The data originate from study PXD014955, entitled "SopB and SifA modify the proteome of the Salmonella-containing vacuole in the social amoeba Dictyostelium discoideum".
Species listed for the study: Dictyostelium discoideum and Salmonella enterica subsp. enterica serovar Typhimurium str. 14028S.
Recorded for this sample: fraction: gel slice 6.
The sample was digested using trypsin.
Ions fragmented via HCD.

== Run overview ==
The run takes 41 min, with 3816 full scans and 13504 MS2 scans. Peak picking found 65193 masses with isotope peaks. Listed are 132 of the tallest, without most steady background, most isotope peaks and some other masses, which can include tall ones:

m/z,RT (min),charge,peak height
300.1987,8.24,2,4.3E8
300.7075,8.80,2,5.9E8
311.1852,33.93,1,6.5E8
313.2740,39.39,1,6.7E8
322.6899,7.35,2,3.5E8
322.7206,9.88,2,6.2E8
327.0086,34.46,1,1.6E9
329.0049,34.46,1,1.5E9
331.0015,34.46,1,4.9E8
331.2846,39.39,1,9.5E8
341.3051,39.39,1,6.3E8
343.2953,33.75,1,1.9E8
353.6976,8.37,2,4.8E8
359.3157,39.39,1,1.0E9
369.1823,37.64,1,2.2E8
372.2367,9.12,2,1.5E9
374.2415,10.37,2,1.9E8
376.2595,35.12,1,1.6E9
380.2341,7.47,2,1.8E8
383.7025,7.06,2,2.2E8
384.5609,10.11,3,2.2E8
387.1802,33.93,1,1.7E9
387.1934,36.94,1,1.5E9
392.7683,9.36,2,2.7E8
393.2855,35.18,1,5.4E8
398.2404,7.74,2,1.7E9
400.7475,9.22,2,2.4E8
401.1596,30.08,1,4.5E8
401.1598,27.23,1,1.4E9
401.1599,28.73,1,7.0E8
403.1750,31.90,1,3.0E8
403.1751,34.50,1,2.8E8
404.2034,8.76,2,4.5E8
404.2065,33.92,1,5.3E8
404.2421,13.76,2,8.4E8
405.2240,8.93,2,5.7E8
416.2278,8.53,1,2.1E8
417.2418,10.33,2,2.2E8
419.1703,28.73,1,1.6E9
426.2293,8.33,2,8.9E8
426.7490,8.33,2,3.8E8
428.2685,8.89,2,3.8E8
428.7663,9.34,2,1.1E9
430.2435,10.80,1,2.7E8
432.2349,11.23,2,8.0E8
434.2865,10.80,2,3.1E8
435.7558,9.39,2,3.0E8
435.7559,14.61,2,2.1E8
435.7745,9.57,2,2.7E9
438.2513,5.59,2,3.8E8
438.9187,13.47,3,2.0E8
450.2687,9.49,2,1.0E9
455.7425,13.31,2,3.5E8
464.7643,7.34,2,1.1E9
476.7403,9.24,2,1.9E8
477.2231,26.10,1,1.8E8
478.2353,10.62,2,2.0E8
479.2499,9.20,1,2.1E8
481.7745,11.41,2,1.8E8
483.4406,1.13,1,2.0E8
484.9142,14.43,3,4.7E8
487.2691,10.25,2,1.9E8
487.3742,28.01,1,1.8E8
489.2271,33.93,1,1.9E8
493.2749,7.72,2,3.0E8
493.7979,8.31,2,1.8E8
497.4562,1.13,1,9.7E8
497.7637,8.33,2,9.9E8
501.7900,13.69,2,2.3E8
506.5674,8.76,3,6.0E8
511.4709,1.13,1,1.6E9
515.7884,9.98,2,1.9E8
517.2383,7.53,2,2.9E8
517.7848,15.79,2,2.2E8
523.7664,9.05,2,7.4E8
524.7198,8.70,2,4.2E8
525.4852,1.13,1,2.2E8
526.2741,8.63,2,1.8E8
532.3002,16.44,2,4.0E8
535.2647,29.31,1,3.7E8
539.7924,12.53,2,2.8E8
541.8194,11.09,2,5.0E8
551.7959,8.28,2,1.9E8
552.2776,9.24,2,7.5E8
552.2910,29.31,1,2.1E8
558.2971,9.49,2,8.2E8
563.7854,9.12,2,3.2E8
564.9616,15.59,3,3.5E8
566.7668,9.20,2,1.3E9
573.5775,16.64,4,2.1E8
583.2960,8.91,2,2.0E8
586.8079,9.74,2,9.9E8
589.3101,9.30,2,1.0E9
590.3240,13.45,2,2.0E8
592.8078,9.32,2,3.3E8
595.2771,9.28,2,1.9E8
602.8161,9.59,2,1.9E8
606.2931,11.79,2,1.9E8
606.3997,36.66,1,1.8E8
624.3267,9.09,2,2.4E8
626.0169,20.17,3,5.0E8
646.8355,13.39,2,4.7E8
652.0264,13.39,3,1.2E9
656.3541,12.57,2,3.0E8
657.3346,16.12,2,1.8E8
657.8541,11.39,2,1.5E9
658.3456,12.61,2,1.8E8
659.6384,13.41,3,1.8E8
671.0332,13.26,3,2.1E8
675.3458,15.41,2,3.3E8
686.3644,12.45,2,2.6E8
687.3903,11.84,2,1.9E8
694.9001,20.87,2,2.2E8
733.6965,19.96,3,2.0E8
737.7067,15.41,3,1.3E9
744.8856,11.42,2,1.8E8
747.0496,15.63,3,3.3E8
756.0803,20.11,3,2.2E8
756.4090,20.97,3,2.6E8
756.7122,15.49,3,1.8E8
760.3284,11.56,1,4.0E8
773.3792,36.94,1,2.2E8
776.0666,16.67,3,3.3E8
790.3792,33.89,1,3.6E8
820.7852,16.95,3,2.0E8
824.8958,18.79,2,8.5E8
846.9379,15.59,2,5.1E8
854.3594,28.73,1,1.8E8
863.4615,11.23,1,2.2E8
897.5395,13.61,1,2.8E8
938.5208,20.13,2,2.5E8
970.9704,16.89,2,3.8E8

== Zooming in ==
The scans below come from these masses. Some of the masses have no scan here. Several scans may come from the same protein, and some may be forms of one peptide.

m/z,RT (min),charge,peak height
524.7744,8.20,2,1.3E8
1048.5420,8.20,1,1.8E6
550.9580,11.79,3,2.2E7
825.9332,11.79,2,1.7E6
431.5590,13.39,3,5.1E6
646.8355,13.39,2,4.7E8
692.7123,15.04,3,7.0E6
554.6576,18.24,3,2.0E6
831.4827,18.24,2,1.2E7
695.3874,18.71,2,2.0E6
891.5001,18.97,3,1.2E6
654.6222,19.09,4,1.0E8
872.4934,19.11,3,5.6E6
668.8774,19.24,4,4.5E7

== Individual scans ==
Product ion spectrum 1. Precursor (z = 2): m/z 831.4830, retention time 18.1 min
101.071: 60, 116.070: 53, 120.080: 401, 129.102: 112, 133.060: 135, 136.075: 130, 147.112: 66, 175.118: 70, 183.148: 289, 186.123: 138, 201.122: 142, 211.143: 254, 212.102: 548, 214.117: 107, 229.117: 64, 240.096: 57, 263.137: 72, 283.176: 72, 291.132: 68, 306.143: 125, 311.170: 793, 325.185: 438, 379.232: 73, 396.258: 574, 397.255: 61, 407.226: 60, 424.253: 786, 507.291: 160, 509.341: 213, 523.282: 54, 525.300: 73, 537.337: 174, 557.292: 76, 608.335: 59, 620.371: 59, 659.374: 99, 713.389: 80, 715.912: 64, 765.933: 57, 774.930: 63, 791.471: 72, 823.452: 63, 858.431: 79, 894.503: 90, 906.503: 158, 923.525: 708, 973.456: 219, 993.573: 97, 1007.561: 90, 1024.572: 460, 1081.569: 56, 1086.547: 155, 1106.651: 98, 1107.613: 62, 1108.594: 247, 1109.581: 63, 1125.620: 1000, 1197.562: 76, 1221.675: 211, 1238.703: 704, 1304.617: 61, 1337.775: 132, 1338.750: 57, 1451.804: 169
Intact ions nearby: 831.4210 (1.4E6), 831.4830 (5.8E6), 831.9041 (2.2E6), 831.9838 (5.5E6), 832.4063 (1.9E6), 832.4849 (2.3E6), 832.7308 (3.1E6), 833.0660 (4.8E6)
Annotation: 133.06 (y1); 557.29 (y5); 713.39 (y6); 923.53 (y8); 1024.57 (y9); 1125.62 (y10); 1238.70 (y11); 1337.78 (y12); 1451.80 (y13); 774.93 (y14^2+); 211.14 (b2); 325.19 (b3); 424.25 (b4); 537.34 (b5); 659.37 (b12^2+); 715.91 (b13^2+); 214.12 (y2-18); 906.50 (y8-17); 1107.61 (y10-18); 1108.59 (y10-17); 1221.68 (y11-17); 765.93 (y14-18^2+); 407.23 (b4-17); 620.37 (b6-18); 183.15 (a2); 396.26 (a4); 509.34 (a5); 201.12 (int DL-28); 212.10 (int PN); 229.12 (int DL); 311.17 (int PNV); 525.30 (int PNVLT)
Candidate peptides: {"LPNVLTTPIRPDLVN": "very high"}
From: Large ribosomal subunit protein uL4 (rpl4, Q54Z69)

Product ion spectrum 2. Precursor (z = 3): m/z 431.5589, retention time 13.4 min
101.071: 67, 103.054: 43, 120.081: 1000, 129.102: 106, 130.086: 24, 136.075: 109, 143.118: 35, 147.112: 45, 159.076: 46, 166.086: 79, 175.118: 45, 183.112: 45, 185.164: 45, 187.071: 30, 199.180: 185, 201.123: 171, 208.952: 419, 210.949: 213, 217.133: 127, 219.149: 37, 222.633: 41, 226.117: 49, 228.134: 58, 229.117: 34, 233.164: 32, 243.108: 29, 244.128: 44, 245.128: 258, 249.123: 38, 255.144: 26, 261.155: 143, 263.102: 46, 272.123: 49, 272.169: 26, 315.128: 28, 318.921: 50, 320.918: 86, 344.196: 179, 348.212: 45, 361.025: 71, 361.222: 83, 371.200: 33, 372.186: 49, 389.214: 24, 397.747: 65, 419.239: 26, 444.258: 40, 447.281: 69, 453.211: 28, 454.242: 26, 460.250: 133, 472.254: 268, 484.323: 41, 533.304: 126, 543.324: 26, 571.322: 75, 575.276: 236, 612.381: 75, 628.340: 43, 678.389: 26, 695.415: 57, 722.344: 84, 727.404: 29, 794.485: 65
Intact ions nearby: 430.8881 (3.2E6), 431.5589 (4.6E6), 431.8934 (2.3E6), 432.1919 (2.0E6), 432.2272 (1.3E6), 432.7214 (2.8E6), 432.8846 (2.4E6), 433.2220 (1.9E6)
Annotation: 147.11 (y1); 261.16 (y2); 389.21 (y3); 460.25 (y4); 575.28 (y5); 722.34 (y6); 245.13 (b2); 344.20 (b3); 472.25 (b4); 571.32 (b5); 129.10 (y1-18); 130.09 (y1-17); 244.13 (y2-17); 371.20 (y3-18); 372.19 (y3-17); 454.24 (b4-18); 217.13 (a2); 444.26 (a4); 543.32 (a5); 159.08 (int DA-28); 187.07 (int DA); 228.13 (int VQ); 243.11 (int QN); 263.10 (int FD); 315.13 (int DAQ); 101.07 (Imm-Q); 120.08 (Imm-F)
Candidate peptides: {"PFVQVFDAQNK": "very high"}
From: Large ribosomal subunit protein uL4 (rpl4, Q54Z69)

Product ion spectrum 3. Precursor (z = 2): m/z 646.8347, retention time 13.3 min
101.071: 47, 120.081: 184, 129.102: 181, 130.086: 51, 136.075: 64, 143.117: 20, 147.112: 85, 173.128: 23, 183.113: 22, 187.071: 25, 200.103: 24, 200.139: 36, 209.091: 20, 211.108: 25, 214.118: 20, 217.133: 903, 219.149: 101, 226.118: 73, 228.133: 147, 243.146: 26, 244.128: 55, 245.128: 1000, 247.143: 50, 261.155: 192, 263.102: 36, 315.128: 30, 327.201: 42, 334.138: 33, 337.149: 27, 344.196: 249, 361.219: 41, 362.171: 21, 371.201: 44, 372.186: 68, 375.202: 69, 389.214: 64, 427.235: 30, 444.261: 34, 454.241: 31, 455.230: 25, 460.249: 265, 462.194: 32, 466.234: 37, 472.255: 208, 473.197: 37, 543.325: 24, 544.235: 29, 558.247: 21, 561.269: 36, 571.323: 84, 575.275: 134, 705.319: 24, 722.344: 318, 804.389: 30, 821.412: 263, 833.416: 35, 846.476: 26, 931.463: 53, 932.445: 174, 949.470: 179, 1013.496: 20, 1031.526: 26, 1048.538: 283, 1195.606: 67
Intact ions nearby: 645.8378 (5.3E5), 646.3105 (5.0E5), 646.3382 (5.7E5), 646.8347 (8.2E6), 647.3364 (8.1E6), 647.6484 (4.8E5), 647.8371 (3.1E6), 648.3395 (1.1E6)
Same neutral mass as scan 2, at another charge and at about the same time. The peaks in common include that scan's b4, b5, y1, y2, y3, y4, y5 and y6.
Annotation: 147.11 (y1); 261.16 (y2); 389.21 (y3); 460.25 (y4); 575.28 (y5); 722.34 (y6); 821.41 (y7); 949.47 (y8); 1048.54 (y9); 1195.61 (y10); 245.13 (b2); 344.20 (b3); 472.26 (b4); 571.32 (b5); 833.42 (b7); 129.10 (y1-18); 130.09 (y1-17); 243.15 (y2-18); 244.13 (y2-17); 371.20 (y3-18); 372.19 (y3-17); 558.25 (y5-17); 705.32 (y6-17); 804.39 (y7-17); 931.46 (y8-18); 932.45 (y8-17); 466.23 (y8-18^2+); 454.24 (b4-18); 455.23 (b4-17); 217.13 (a2); 444.26 (a4); 543.33 (a5); 187.07 (int DA); 200.10 (int AQ); 200.14 (int VQ-28); 219.15 (int FV-28); 228.13 (int VQ); 247.14 (int FV); 263.10 (int FD); 315.13 (int DAQ); 327.20 (int VQV); 334.14 (int FDA); 362.17 (int VFD); 375.20 (int FVQ); 462.19 (int FDAQ); 101.07 (Imm-Q); 120.08 (Imm-F)
Candidate peptides: {"PFVQVFDAQNK": "very high"}
From: Large ribosomal subunit protein uL4 (rpl4, Q54Z69)

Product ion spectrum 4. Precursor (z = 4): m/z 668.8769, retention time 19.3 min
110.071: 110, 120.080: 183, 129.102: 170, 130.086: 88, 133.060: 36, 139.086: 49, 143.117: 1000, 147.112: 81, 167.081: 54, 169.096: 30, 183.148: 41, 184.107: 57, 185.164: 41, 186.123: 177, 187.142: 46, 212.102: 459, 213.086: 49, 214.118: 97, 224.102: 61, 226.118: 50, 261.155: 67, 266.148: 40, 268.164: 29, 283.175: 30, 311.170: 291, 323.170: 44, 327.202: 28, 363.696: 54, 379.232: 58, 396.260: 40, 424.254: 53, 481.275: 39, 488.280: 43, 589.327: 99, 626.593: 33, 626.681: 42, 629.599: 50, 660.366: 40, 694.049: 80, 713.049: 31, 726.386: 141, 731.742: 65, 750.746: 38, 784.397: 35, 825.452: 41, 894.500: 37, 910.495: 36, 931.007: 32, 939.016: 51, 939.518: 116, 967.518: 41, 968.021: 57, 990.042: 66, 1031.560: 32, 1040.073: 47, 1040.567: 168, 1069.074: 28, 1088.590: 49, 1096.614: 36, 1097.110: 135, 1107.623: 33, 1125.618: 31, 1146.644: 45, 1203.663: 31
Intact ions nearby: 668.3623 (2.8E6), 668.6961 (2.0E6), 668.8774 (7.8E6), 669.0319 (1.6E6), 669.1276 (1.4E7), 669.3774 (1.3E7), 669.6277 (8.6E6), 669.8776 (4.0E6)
Annotation: 147.11 (y1); 261.16 (y2); 488.28 (y4); 589.33 (y5); 726.39 (y6); 363.70 (y6^2+); 825.45 (y7); 939.02 (y16^2+); 1040.07 (y18^2+); 1096.61 (y19^2+); 268.16 (b2); 481.28 (b4); 129.10 (y1-18); 130.09 (y1-17); 1031.56 (y18-17^2+); 143.12 (a1); 311.17 (int PNV); 327.20 (int NVL); 424.25 (int PNVL); 110.07 (Imm-H); 120.08 (Imm-F)
Candidate peptides: {"(cam)-LPNVLTTPIRPDLVNFVHTNLNK": "very low"}
From: Large ribosomal subunit protein uL4 (rpl4, Q54Z69), if the peptide is right

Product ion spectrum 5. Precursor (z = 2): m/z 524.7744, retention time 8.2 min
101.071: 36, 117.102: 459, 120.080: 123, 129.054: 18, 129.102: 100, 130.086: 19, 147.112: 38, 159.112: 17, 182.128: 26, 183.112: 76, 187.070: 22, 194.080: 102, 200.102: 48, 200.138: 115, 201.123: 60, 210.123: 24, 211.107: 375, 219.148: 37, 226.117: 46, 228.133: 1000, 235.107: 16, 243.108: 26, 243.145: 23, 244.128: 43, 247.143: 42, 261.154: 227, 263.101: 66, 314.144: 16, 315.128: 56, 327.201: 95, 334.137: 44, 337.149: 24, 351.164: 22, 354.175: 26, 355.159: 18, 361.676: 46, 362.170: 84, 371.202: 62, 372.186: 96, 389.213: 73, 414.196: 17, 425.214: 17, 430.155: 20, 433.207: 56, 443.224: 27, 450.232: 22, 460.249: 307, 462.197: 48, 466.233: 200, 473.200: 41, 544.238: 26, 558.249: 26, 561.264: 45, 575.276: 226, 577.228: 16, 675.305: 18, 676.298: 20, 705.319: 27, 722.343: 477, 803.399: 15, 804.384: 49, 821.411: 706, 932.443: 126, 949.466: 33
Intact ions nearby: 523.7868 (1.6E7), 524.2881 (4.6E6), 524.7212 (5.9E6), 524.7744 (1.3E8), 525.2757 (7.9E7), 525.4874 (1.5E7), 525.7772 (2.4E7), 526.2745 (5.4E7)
Against scan 3, this peptide measures about 244.12 Da lighter. Recurring here: that scan's y1, y2, y3, y4, y5, y6, y7 and y8. Shifted by that mass: scan 3's b4 to 228.13 (b2 here), b5 to 327.20 (b3 here).
Annotation: 147.11 (y1); 261.15 (y2); 389.21 (y3); 460.25 (y4); 575.28 (y5); 722.34 (y6); 361.68 (y6^2+); 821.41 (y7); 949.47 (y8); 228.13 (b2); 327.20 (b3); 129.10 (y1-18); 130.09 (y1-17); 243.15 (y2-18); 244.13 (y2-17); 371.20 (y3-18); 372.19 (y3-17); 443.22 (y4-17); 558.25 (y5-17); 705.32 (y6-17); 803.40 (y7-18); 804.38 (y7-17); 932.44 (y8-17); 466.23 (y8-18^2+); 210.12 (b2-18); 211.11 (b2-17); 200.14 (a2); 187.07 (int DA); 200.10 (int AQ); 219.15 (int VF-28); 235.11 (int FD-28); 243.11 (int QN); 247.14 (int VF); 263.10 (int FD); 314.14 (int AQN); 315.13 (int DAQ); 334.14 (int FDA); 362.17 (int VFD); 433.21 (int VFDA); 462.20 (int FDAQ); 101.07 (Imm-Q); 120.08 (Imm-F)
Candidate peptides: {"VQVFDAQNK": "very high"}
From: Large ribosomal subunit protein uL4 (rpl4, Q54Z69)

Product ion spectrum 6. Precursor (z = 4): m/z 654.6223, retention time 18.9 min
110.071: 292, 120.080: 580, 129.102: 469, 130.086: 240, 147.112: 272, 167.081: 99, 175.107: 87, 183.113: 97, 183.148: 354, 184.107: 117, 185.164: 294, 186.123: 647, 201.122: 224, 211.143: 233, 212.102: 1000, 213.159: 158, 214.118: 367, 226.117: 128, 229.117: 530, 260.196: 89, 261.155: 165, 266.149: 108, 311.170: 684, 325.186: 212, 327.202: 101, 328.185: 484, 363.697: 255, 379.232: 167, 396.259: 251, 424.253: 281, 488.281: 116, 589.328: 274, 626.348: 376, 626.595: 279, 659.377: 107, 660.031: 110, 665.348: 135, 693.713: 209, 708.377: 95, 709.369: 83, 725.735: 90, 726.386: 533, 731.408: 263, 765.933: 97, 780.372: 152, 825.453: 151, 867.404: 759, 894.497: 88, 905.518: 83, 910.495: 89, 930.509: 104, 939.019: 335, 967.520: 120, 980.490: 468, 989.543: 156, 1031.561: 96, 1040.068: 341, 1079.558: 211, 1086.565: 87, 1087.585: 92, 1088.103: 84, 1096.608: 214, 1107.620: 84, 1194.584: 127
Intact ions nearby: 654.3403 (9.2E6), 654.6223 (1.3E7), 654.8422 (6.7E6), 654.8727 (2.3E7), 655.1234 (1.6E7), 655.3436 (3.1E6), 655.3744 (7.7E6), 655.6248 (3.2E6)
Relative to scan 1, the neutral mass is about 953.51 Da heavier. Recurring here: that scan's b2, b3, b4 and b12^2+. Moved by the same mass: scan 1's y1 to 1086.57 (y9 here).
Annotation: 147.11 (y1); 261.16 (y2); 488.28 (y4); 589.33 (y5); 726.39 (y6); 363.70 (y6^2+); 825.45 (y7); 1086.57 (y9); 939.02 (y16^2+); 626.35 (y16^3+); 989.54 (y17^2+); 660.03 (y17^3+); 1040.07 (y18^2+); 693.71 (y18^3+); 1096.61 (y19^2+); 731.41 (y19^3+); 211.14 (b2); 325.19 (b3); 424.25 (b4); 659.38 (b12^2+); 129.10 (y1-18); 130.09 (y1-17); 708.38 (y6-18); 930.51 (y16-17^2+); 1031.56 (y18-17^2+); 1088.10 (y19-17^2+); 183.15 (a2); 396.26 (a4); 184.11 (int PN-28); 185.16 (int VL-28); 186.12 (int NV-28); 201.12 (int DL-28); 212.10 (int PN); 213.16 (int VL); 214.12 (int NV); 229.12 (int DL); 311.17 (int PNV); 327.20 (int NVL); 328.19 (int DLV); 110.07 (Imm-H); 120.08 (Imm-F)
Candidate peptides: {"LPNVLTTPIRPDLVNFVHTNLNK": "very high"}
From: Large ribosomal subunit protein uL4 (rpl4, Q54Z69)

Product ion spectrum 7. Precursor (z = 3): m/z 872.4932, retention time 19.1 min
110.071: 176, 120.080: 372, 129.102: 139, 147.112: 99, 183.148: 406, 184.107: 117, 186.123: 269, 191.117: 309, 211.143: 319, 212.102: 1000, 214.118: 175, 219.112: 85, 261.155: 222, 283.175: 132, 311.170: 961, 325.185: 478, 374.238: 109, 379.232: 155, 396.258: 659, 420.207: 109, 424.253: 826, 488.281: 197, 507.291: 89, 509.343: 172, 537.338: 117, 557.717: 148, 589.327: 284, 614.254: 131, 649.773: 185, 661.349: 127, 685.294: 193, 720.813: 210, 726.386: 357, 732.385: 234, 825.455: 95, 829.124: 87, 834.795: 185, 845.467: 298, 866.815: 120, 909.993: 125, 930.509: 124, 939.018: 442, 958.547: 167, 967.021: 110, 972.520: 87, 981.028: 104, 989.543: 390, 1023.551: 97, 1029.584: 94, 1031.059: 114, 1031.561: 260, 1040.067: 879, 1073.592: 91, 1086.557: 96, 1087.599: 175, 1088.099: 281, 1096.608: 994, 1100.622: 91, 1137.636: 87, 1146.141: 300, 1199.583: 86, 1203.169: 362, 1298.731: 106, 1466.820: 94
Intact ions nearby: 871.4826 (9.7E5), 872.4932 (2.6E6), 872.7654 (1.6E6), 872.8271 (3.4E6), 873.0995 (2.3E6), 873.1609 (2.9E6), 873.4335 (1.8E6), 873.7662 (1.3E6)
The same neutral mass as scan 6, in a different charge state and at about the same time. Shared peaks include that scan's y5, y6, y7, y9, y16^2+, y17^2+, y18^2+ and y19^2+.
Annotation: 147.11 (y1); 261.16 (y2); 374.24 (y3); 488.28 (y4); 589.33 (y5); 726.39 (y6); 825.46 (y7); 972.52 (y8); 1086.56 (y9); 939.02 (y16^2+); 989.54 (y17^2+); 1040.07 (y18^2+); 1096.61 (y19^2+); 1146.14 (y20^2+); 1203.17 (y21^2+); 834.80 (y22^3+); 211.14 (b2); 325.19 (b3); 424.25 (b4); 537.34 (b5); 129.10 (y1-18); 930.51 (y16-17^2+); 981.03 (y17-17^2+); 1031.06 (y18-18^2+); 1031.56 (y18-17^2+); 1087.60 (y19-18^2+); 1088.10 (y19-17^2+); 1137.64 (y20-17^2+); 183.15 (a2); 396.26 (a4); 509.34 (a5); 866.82 (precursor-17^3+); 184.11 (int PN-28); 186.12 (int NV-28); 212.10 (int PN); 214.12 (int NV); 311.17 (int PNV); 110.07 (Imm-H); 120.08 (Imm-F)
Candidate peptides: {"LPNVLTTPIRPDLVNFVHTNLNK": "very high"}
From: Large ribosomal subunit protein uL4 (rpl4, Q54Z69)

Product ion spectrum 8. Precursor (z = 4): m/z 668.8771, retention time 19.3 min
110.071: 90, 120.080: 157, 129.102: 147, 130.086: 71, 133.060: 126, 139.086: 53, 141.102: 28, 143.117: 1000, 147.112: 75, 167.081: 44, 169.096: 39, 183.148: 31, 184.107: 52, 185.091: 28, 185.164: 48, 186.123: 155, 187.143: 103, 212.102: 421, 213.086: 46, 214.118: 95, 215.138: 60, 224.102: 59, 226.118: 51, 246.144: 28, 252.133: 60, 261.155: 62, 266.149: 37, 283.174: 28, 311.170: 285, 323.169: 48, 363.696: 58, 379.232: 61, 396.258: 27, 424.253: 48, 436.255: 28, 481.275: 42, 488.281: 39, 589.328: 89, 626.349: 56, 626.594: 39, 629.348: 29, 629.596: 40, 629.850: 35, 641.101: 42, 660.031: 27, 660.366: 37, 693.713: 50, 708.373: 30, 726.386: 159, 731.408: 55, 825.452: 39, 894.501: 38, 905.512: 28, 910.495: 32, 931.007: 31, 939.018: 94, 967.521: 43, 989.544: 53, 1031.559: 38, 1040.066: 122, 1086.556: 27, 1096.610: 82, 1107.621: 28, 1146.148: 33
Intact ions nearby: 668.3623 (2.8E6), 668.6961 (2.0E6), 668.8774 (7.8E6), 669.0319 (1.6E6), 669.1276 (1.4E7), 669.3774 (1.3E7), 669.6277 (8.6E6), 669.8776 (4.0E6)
Relative to scan 6, the neutral mass is about 57.02 Da heavier. Recurring here: that scan's y16^2+, y16^3+, y17^2+, y17^3+, y18^2+, y18^3+, y19^2+ and y19^3+. Shifted by that mass: that scan's b4 to 481.28.
Annotation: 147.11 (y1); 261.16 (y2); 488.28 (y4); 589.33 (y5); 726.39 (y6); 363.70 (y6^2+); 825.45 (y7); 1086.56 (y9); 939.02 (y16^2+); 626.35 (y16^3+); 989.54 (y17^2+); 660.03 (y17^3+); 1040.07 (y18^2+); 693.71 (y18^3+); 1096.61 (y19^2+); 731.41 (y19^3+); 1146.15 (y20^2+); 481.28 (b4); 129.10 (y1-18); 130.09 (y1-17); 708.37 (y6-18); 1031.56 (y18-17^2+); 143.12 (a1); 184.11 (int PN-28); 185.09 (int PD-28); 186.12 (int NV-28); 187.14 (int LT-28); 212.10 (int PN); 213.09 (int PD); 214.12 (int NV); 215.14 (int LT); 311.17 (int PNV); 424.25 (int PNVL); 110.07 (Imm-H); 120.08 (Imm-F); 660.37 (y17^3+ 13C)
Candidate peptides: {"(cam)-LPNVLTTPIRPDLVNFVHTNLNK": "moderate"}
From: Large ribosomal subunit protein uL4 (rpl4, Q54Z69), if the peptide is right

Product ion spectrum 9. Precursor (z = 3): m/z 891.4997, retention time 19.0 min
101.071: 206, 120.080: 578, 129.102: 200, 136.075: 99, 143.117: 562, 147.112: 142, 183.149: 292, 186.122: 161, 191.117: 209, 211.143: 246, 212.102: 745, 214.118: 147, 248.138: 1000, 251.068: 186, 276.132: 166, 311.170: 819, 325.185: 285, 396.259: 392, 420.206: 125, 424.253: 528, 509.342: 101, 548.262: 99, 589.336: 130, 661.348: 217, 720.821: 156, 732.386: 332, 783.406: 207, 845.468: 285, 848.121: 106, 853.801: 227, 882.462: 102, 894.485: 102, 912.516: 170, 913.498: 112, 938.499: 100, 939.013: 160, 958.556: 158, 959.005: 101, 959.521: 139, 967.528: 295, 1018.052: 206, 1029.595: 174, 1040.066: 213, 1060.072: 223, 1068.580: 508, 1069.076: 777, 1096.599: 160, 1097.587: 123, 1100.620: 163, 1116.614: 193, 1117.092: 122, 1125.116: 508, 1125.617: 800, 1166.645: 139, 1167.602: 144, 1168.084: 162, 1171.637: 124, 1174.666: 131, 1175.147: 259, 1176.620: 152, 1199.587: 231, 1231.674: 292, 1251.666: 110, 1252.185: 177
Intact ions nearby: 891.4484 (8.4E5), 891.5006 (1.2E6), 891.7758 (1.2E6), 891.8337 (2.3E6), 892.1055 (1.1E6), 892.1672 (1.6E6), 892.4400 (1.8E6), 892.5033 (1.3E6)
Annotation: 147.11 (y1); 783.41 (y6); 967.53 (y16^2+); 1018.05 (y17^2+); 1068.58 (y18^2+); 1125.12 (y19^2+); 1231.67 (y21^2+); 853.80 (y22^3+); 211.14 (b2); 325.19 (b3); 424.25 (b4); 129.10 (y1-18); 1060.07 (y18-17^2+); 1116.61 (y19-17^2+); 183.15 (a2); 396.26 (a4); 311.17 (int PNV); 120.08 (Imm-F); 1069.08 (y18^2+ 13C); 1125.62 (y19^2+ 13C)
Candidate peptides: {"LPNVLTTPIRPDLVNFVH(cam)TNLNK": "low"}
From: Large ribosomal subunit protein uL4 (rpl4, Q54Z69), if the peptide is right

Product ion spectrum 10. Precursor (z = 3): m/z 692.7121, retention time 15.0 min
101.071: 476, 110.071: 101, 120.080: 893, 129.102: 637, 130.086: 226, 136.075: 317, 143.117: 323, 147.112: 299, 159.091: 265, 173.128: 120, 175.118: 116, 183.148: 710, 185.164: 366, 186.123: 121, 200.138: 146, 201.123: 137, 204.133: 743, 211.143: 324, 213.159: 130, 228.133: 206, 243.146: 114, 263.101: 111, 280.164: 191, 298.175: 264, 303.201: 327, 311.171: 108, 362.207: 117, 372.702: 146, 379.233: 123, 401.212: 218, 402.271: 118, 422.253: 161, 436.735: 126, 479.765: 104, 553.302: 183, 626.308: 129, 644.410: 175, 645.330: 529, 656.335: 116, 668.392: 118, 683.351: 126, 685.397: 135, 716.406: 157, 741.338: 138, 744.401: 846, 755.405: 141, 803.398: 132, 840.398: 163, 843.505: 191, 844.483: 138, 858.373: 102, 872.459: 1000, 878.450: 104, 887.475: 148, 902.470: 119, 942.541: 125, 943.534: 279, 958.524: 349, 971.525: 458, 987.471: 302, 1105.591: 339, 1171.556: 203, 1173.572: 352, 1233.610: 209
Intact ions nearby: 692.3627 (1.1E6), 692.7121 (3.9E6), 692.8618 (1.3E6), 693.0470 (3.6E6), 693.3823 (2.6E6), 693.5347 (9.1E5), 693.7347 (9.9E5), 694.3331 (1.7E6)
Annotation: 147.11 (y1); 204.13 (y2); 303.20 (y3); 402.27 (y4); 644.41 (y6); 843.51 (y8); 422.25 (y8^2+); 958.52 (y9); 479.77 (y9^2+); 1105.59 (y10); 553.30 (y10^2+); 716.41 (y13^2+); 401.21 (b3); 645.33 (b5); 744.40 (b6); 372.70 (b6^2+); 872.46 (b7); 436.74 (b7^2+); 971.53 (b8); 1233.61 (b10); 887.48 (b15^2+); 129.10 (y1-18); 130.09 (y1-17); 186.12 (y2-18); 878.45 (b15-18^2+); 943.53 (a8); 200.14 (int VQ-28); 228.13 (int VQ); 243.15 (int NK); 263.10 (int FD); 101.07 (Imm-Q); 120.08 (Imm-F)
Candidate peptides: {"(ac)-TTRPFVQVFDAQNKVVGK": "very high"}
From: Large ribosomal subunit protein uL4 (rpl4, Q54Z69)

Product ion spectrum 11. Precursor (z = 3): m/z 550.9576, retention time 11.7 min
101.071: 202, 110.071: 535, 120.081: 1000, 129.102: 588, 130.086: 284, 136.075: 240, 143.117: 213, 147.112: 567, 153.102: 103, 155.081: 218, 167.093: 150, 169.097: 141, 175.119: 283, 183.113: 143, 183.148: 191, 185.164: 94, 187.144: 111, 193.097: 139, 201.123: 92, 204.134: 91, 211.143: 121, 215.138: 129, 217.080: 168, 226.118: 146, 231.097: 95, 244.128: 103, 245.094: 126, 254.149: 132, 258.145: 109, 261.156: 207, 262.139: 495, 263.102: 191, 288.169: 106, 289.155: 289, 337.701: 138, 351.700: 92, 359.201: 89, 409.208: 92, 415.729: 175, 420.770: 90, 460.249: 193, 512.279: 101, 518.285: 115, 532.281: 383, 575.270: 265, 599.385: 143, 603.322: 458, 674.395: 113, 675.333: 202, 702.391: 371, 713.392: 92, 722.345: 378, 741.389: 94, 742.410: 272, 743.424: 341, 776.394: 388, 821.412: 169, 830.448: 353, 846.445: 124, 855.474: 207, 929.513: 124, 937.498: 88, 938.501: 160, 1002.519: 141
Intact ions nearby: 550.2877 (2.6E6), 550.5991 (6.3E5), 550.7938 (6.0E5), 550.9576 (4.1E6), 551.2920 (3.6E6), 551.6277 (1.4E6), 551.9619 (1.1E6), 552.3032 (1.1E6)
Against scan 2, the neutral mass is about 358.20 Da heavier. Recurring here: that scan's y1, y2, y4, y5 and y6. Shifted by that mass: scan 2's b2 to 603.32 (b5 here), b3 to 702.39 (b6 here), b4 to 830.45 (b7 here), b5 to 929.51 (b8 here).
Annotation: 147.11 (y1); 261.16 (y2); 460.25 (y4); 575.27 (y5); 722.35 (y6); 821.41 (y7); 359.20 (b3); 603.32 (b5); 702.39 (b6); 351.70 (b6^2+); 830.45 (b7); 415.73 (b7^2+); 929.51 (b8); 129.10 (y1-18); 130.09 (y1-17); 244.13 (y2-17); 674.40 (a6); 101.07 (Imm-Q); 120.08 (Imm-F)
Candidate peptides: {"TTRPFVQVFDAQNK": "very high"}
From: Large ribosomal subunit protein uL4 (rpl4, Q54Z69)

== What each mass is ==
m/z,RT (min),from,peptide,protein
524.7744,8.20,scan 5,VQVFDAQNK,rpl4
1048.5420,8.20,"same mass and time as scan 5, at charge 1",VQVFDAQNK,rpl4
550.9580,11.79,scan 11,TTRPFVQVFDAQNK,rpl4
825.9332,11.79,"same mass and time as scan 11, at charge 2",TTRPFVQVFDAQNK,rpl4
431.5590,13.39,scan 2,PFVQVFDAQNK,rpl4
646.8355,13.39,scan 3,PFVQVFDAQNK,rpl4
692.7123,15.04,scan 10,(ac)-TTRPFVQVFDAQNKVVGK,rpl4
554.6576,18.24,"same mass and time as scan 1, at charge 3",LPNVLTTPIRPDLVN,rpl4
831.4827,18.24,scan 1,LPNVLTTPIRPDLVN,rpl4
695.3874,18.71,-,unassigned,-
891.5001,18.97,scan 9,LPNVLTTPIRPDLVNFVH(cam)TNLNK (only a guess),"rpl4, if the peptide is right"
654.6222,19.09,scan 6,LPNVLTTPIRPDLVNFVHTNLNK,rpl4
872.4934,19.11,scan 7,LPNVLTTPIRPDLVNFVHTNLNK,rpl4
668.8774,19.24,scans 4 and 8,(cam)-LPNVLTTPIRPDLVNFVHTNLNK (uncertain),"rpl4, if the peptide is right"

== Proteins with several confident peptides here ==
- Scans 1, 2, 3, 5, 6, 7, 10 and 11: 6 peptides of Large ribosomal subunit protein uL4 (rpl4, Q54Z69). These scans cover residues 2-19 and 22-44 of its 369 residues. Scans 4, 8 and 9 may belong here too.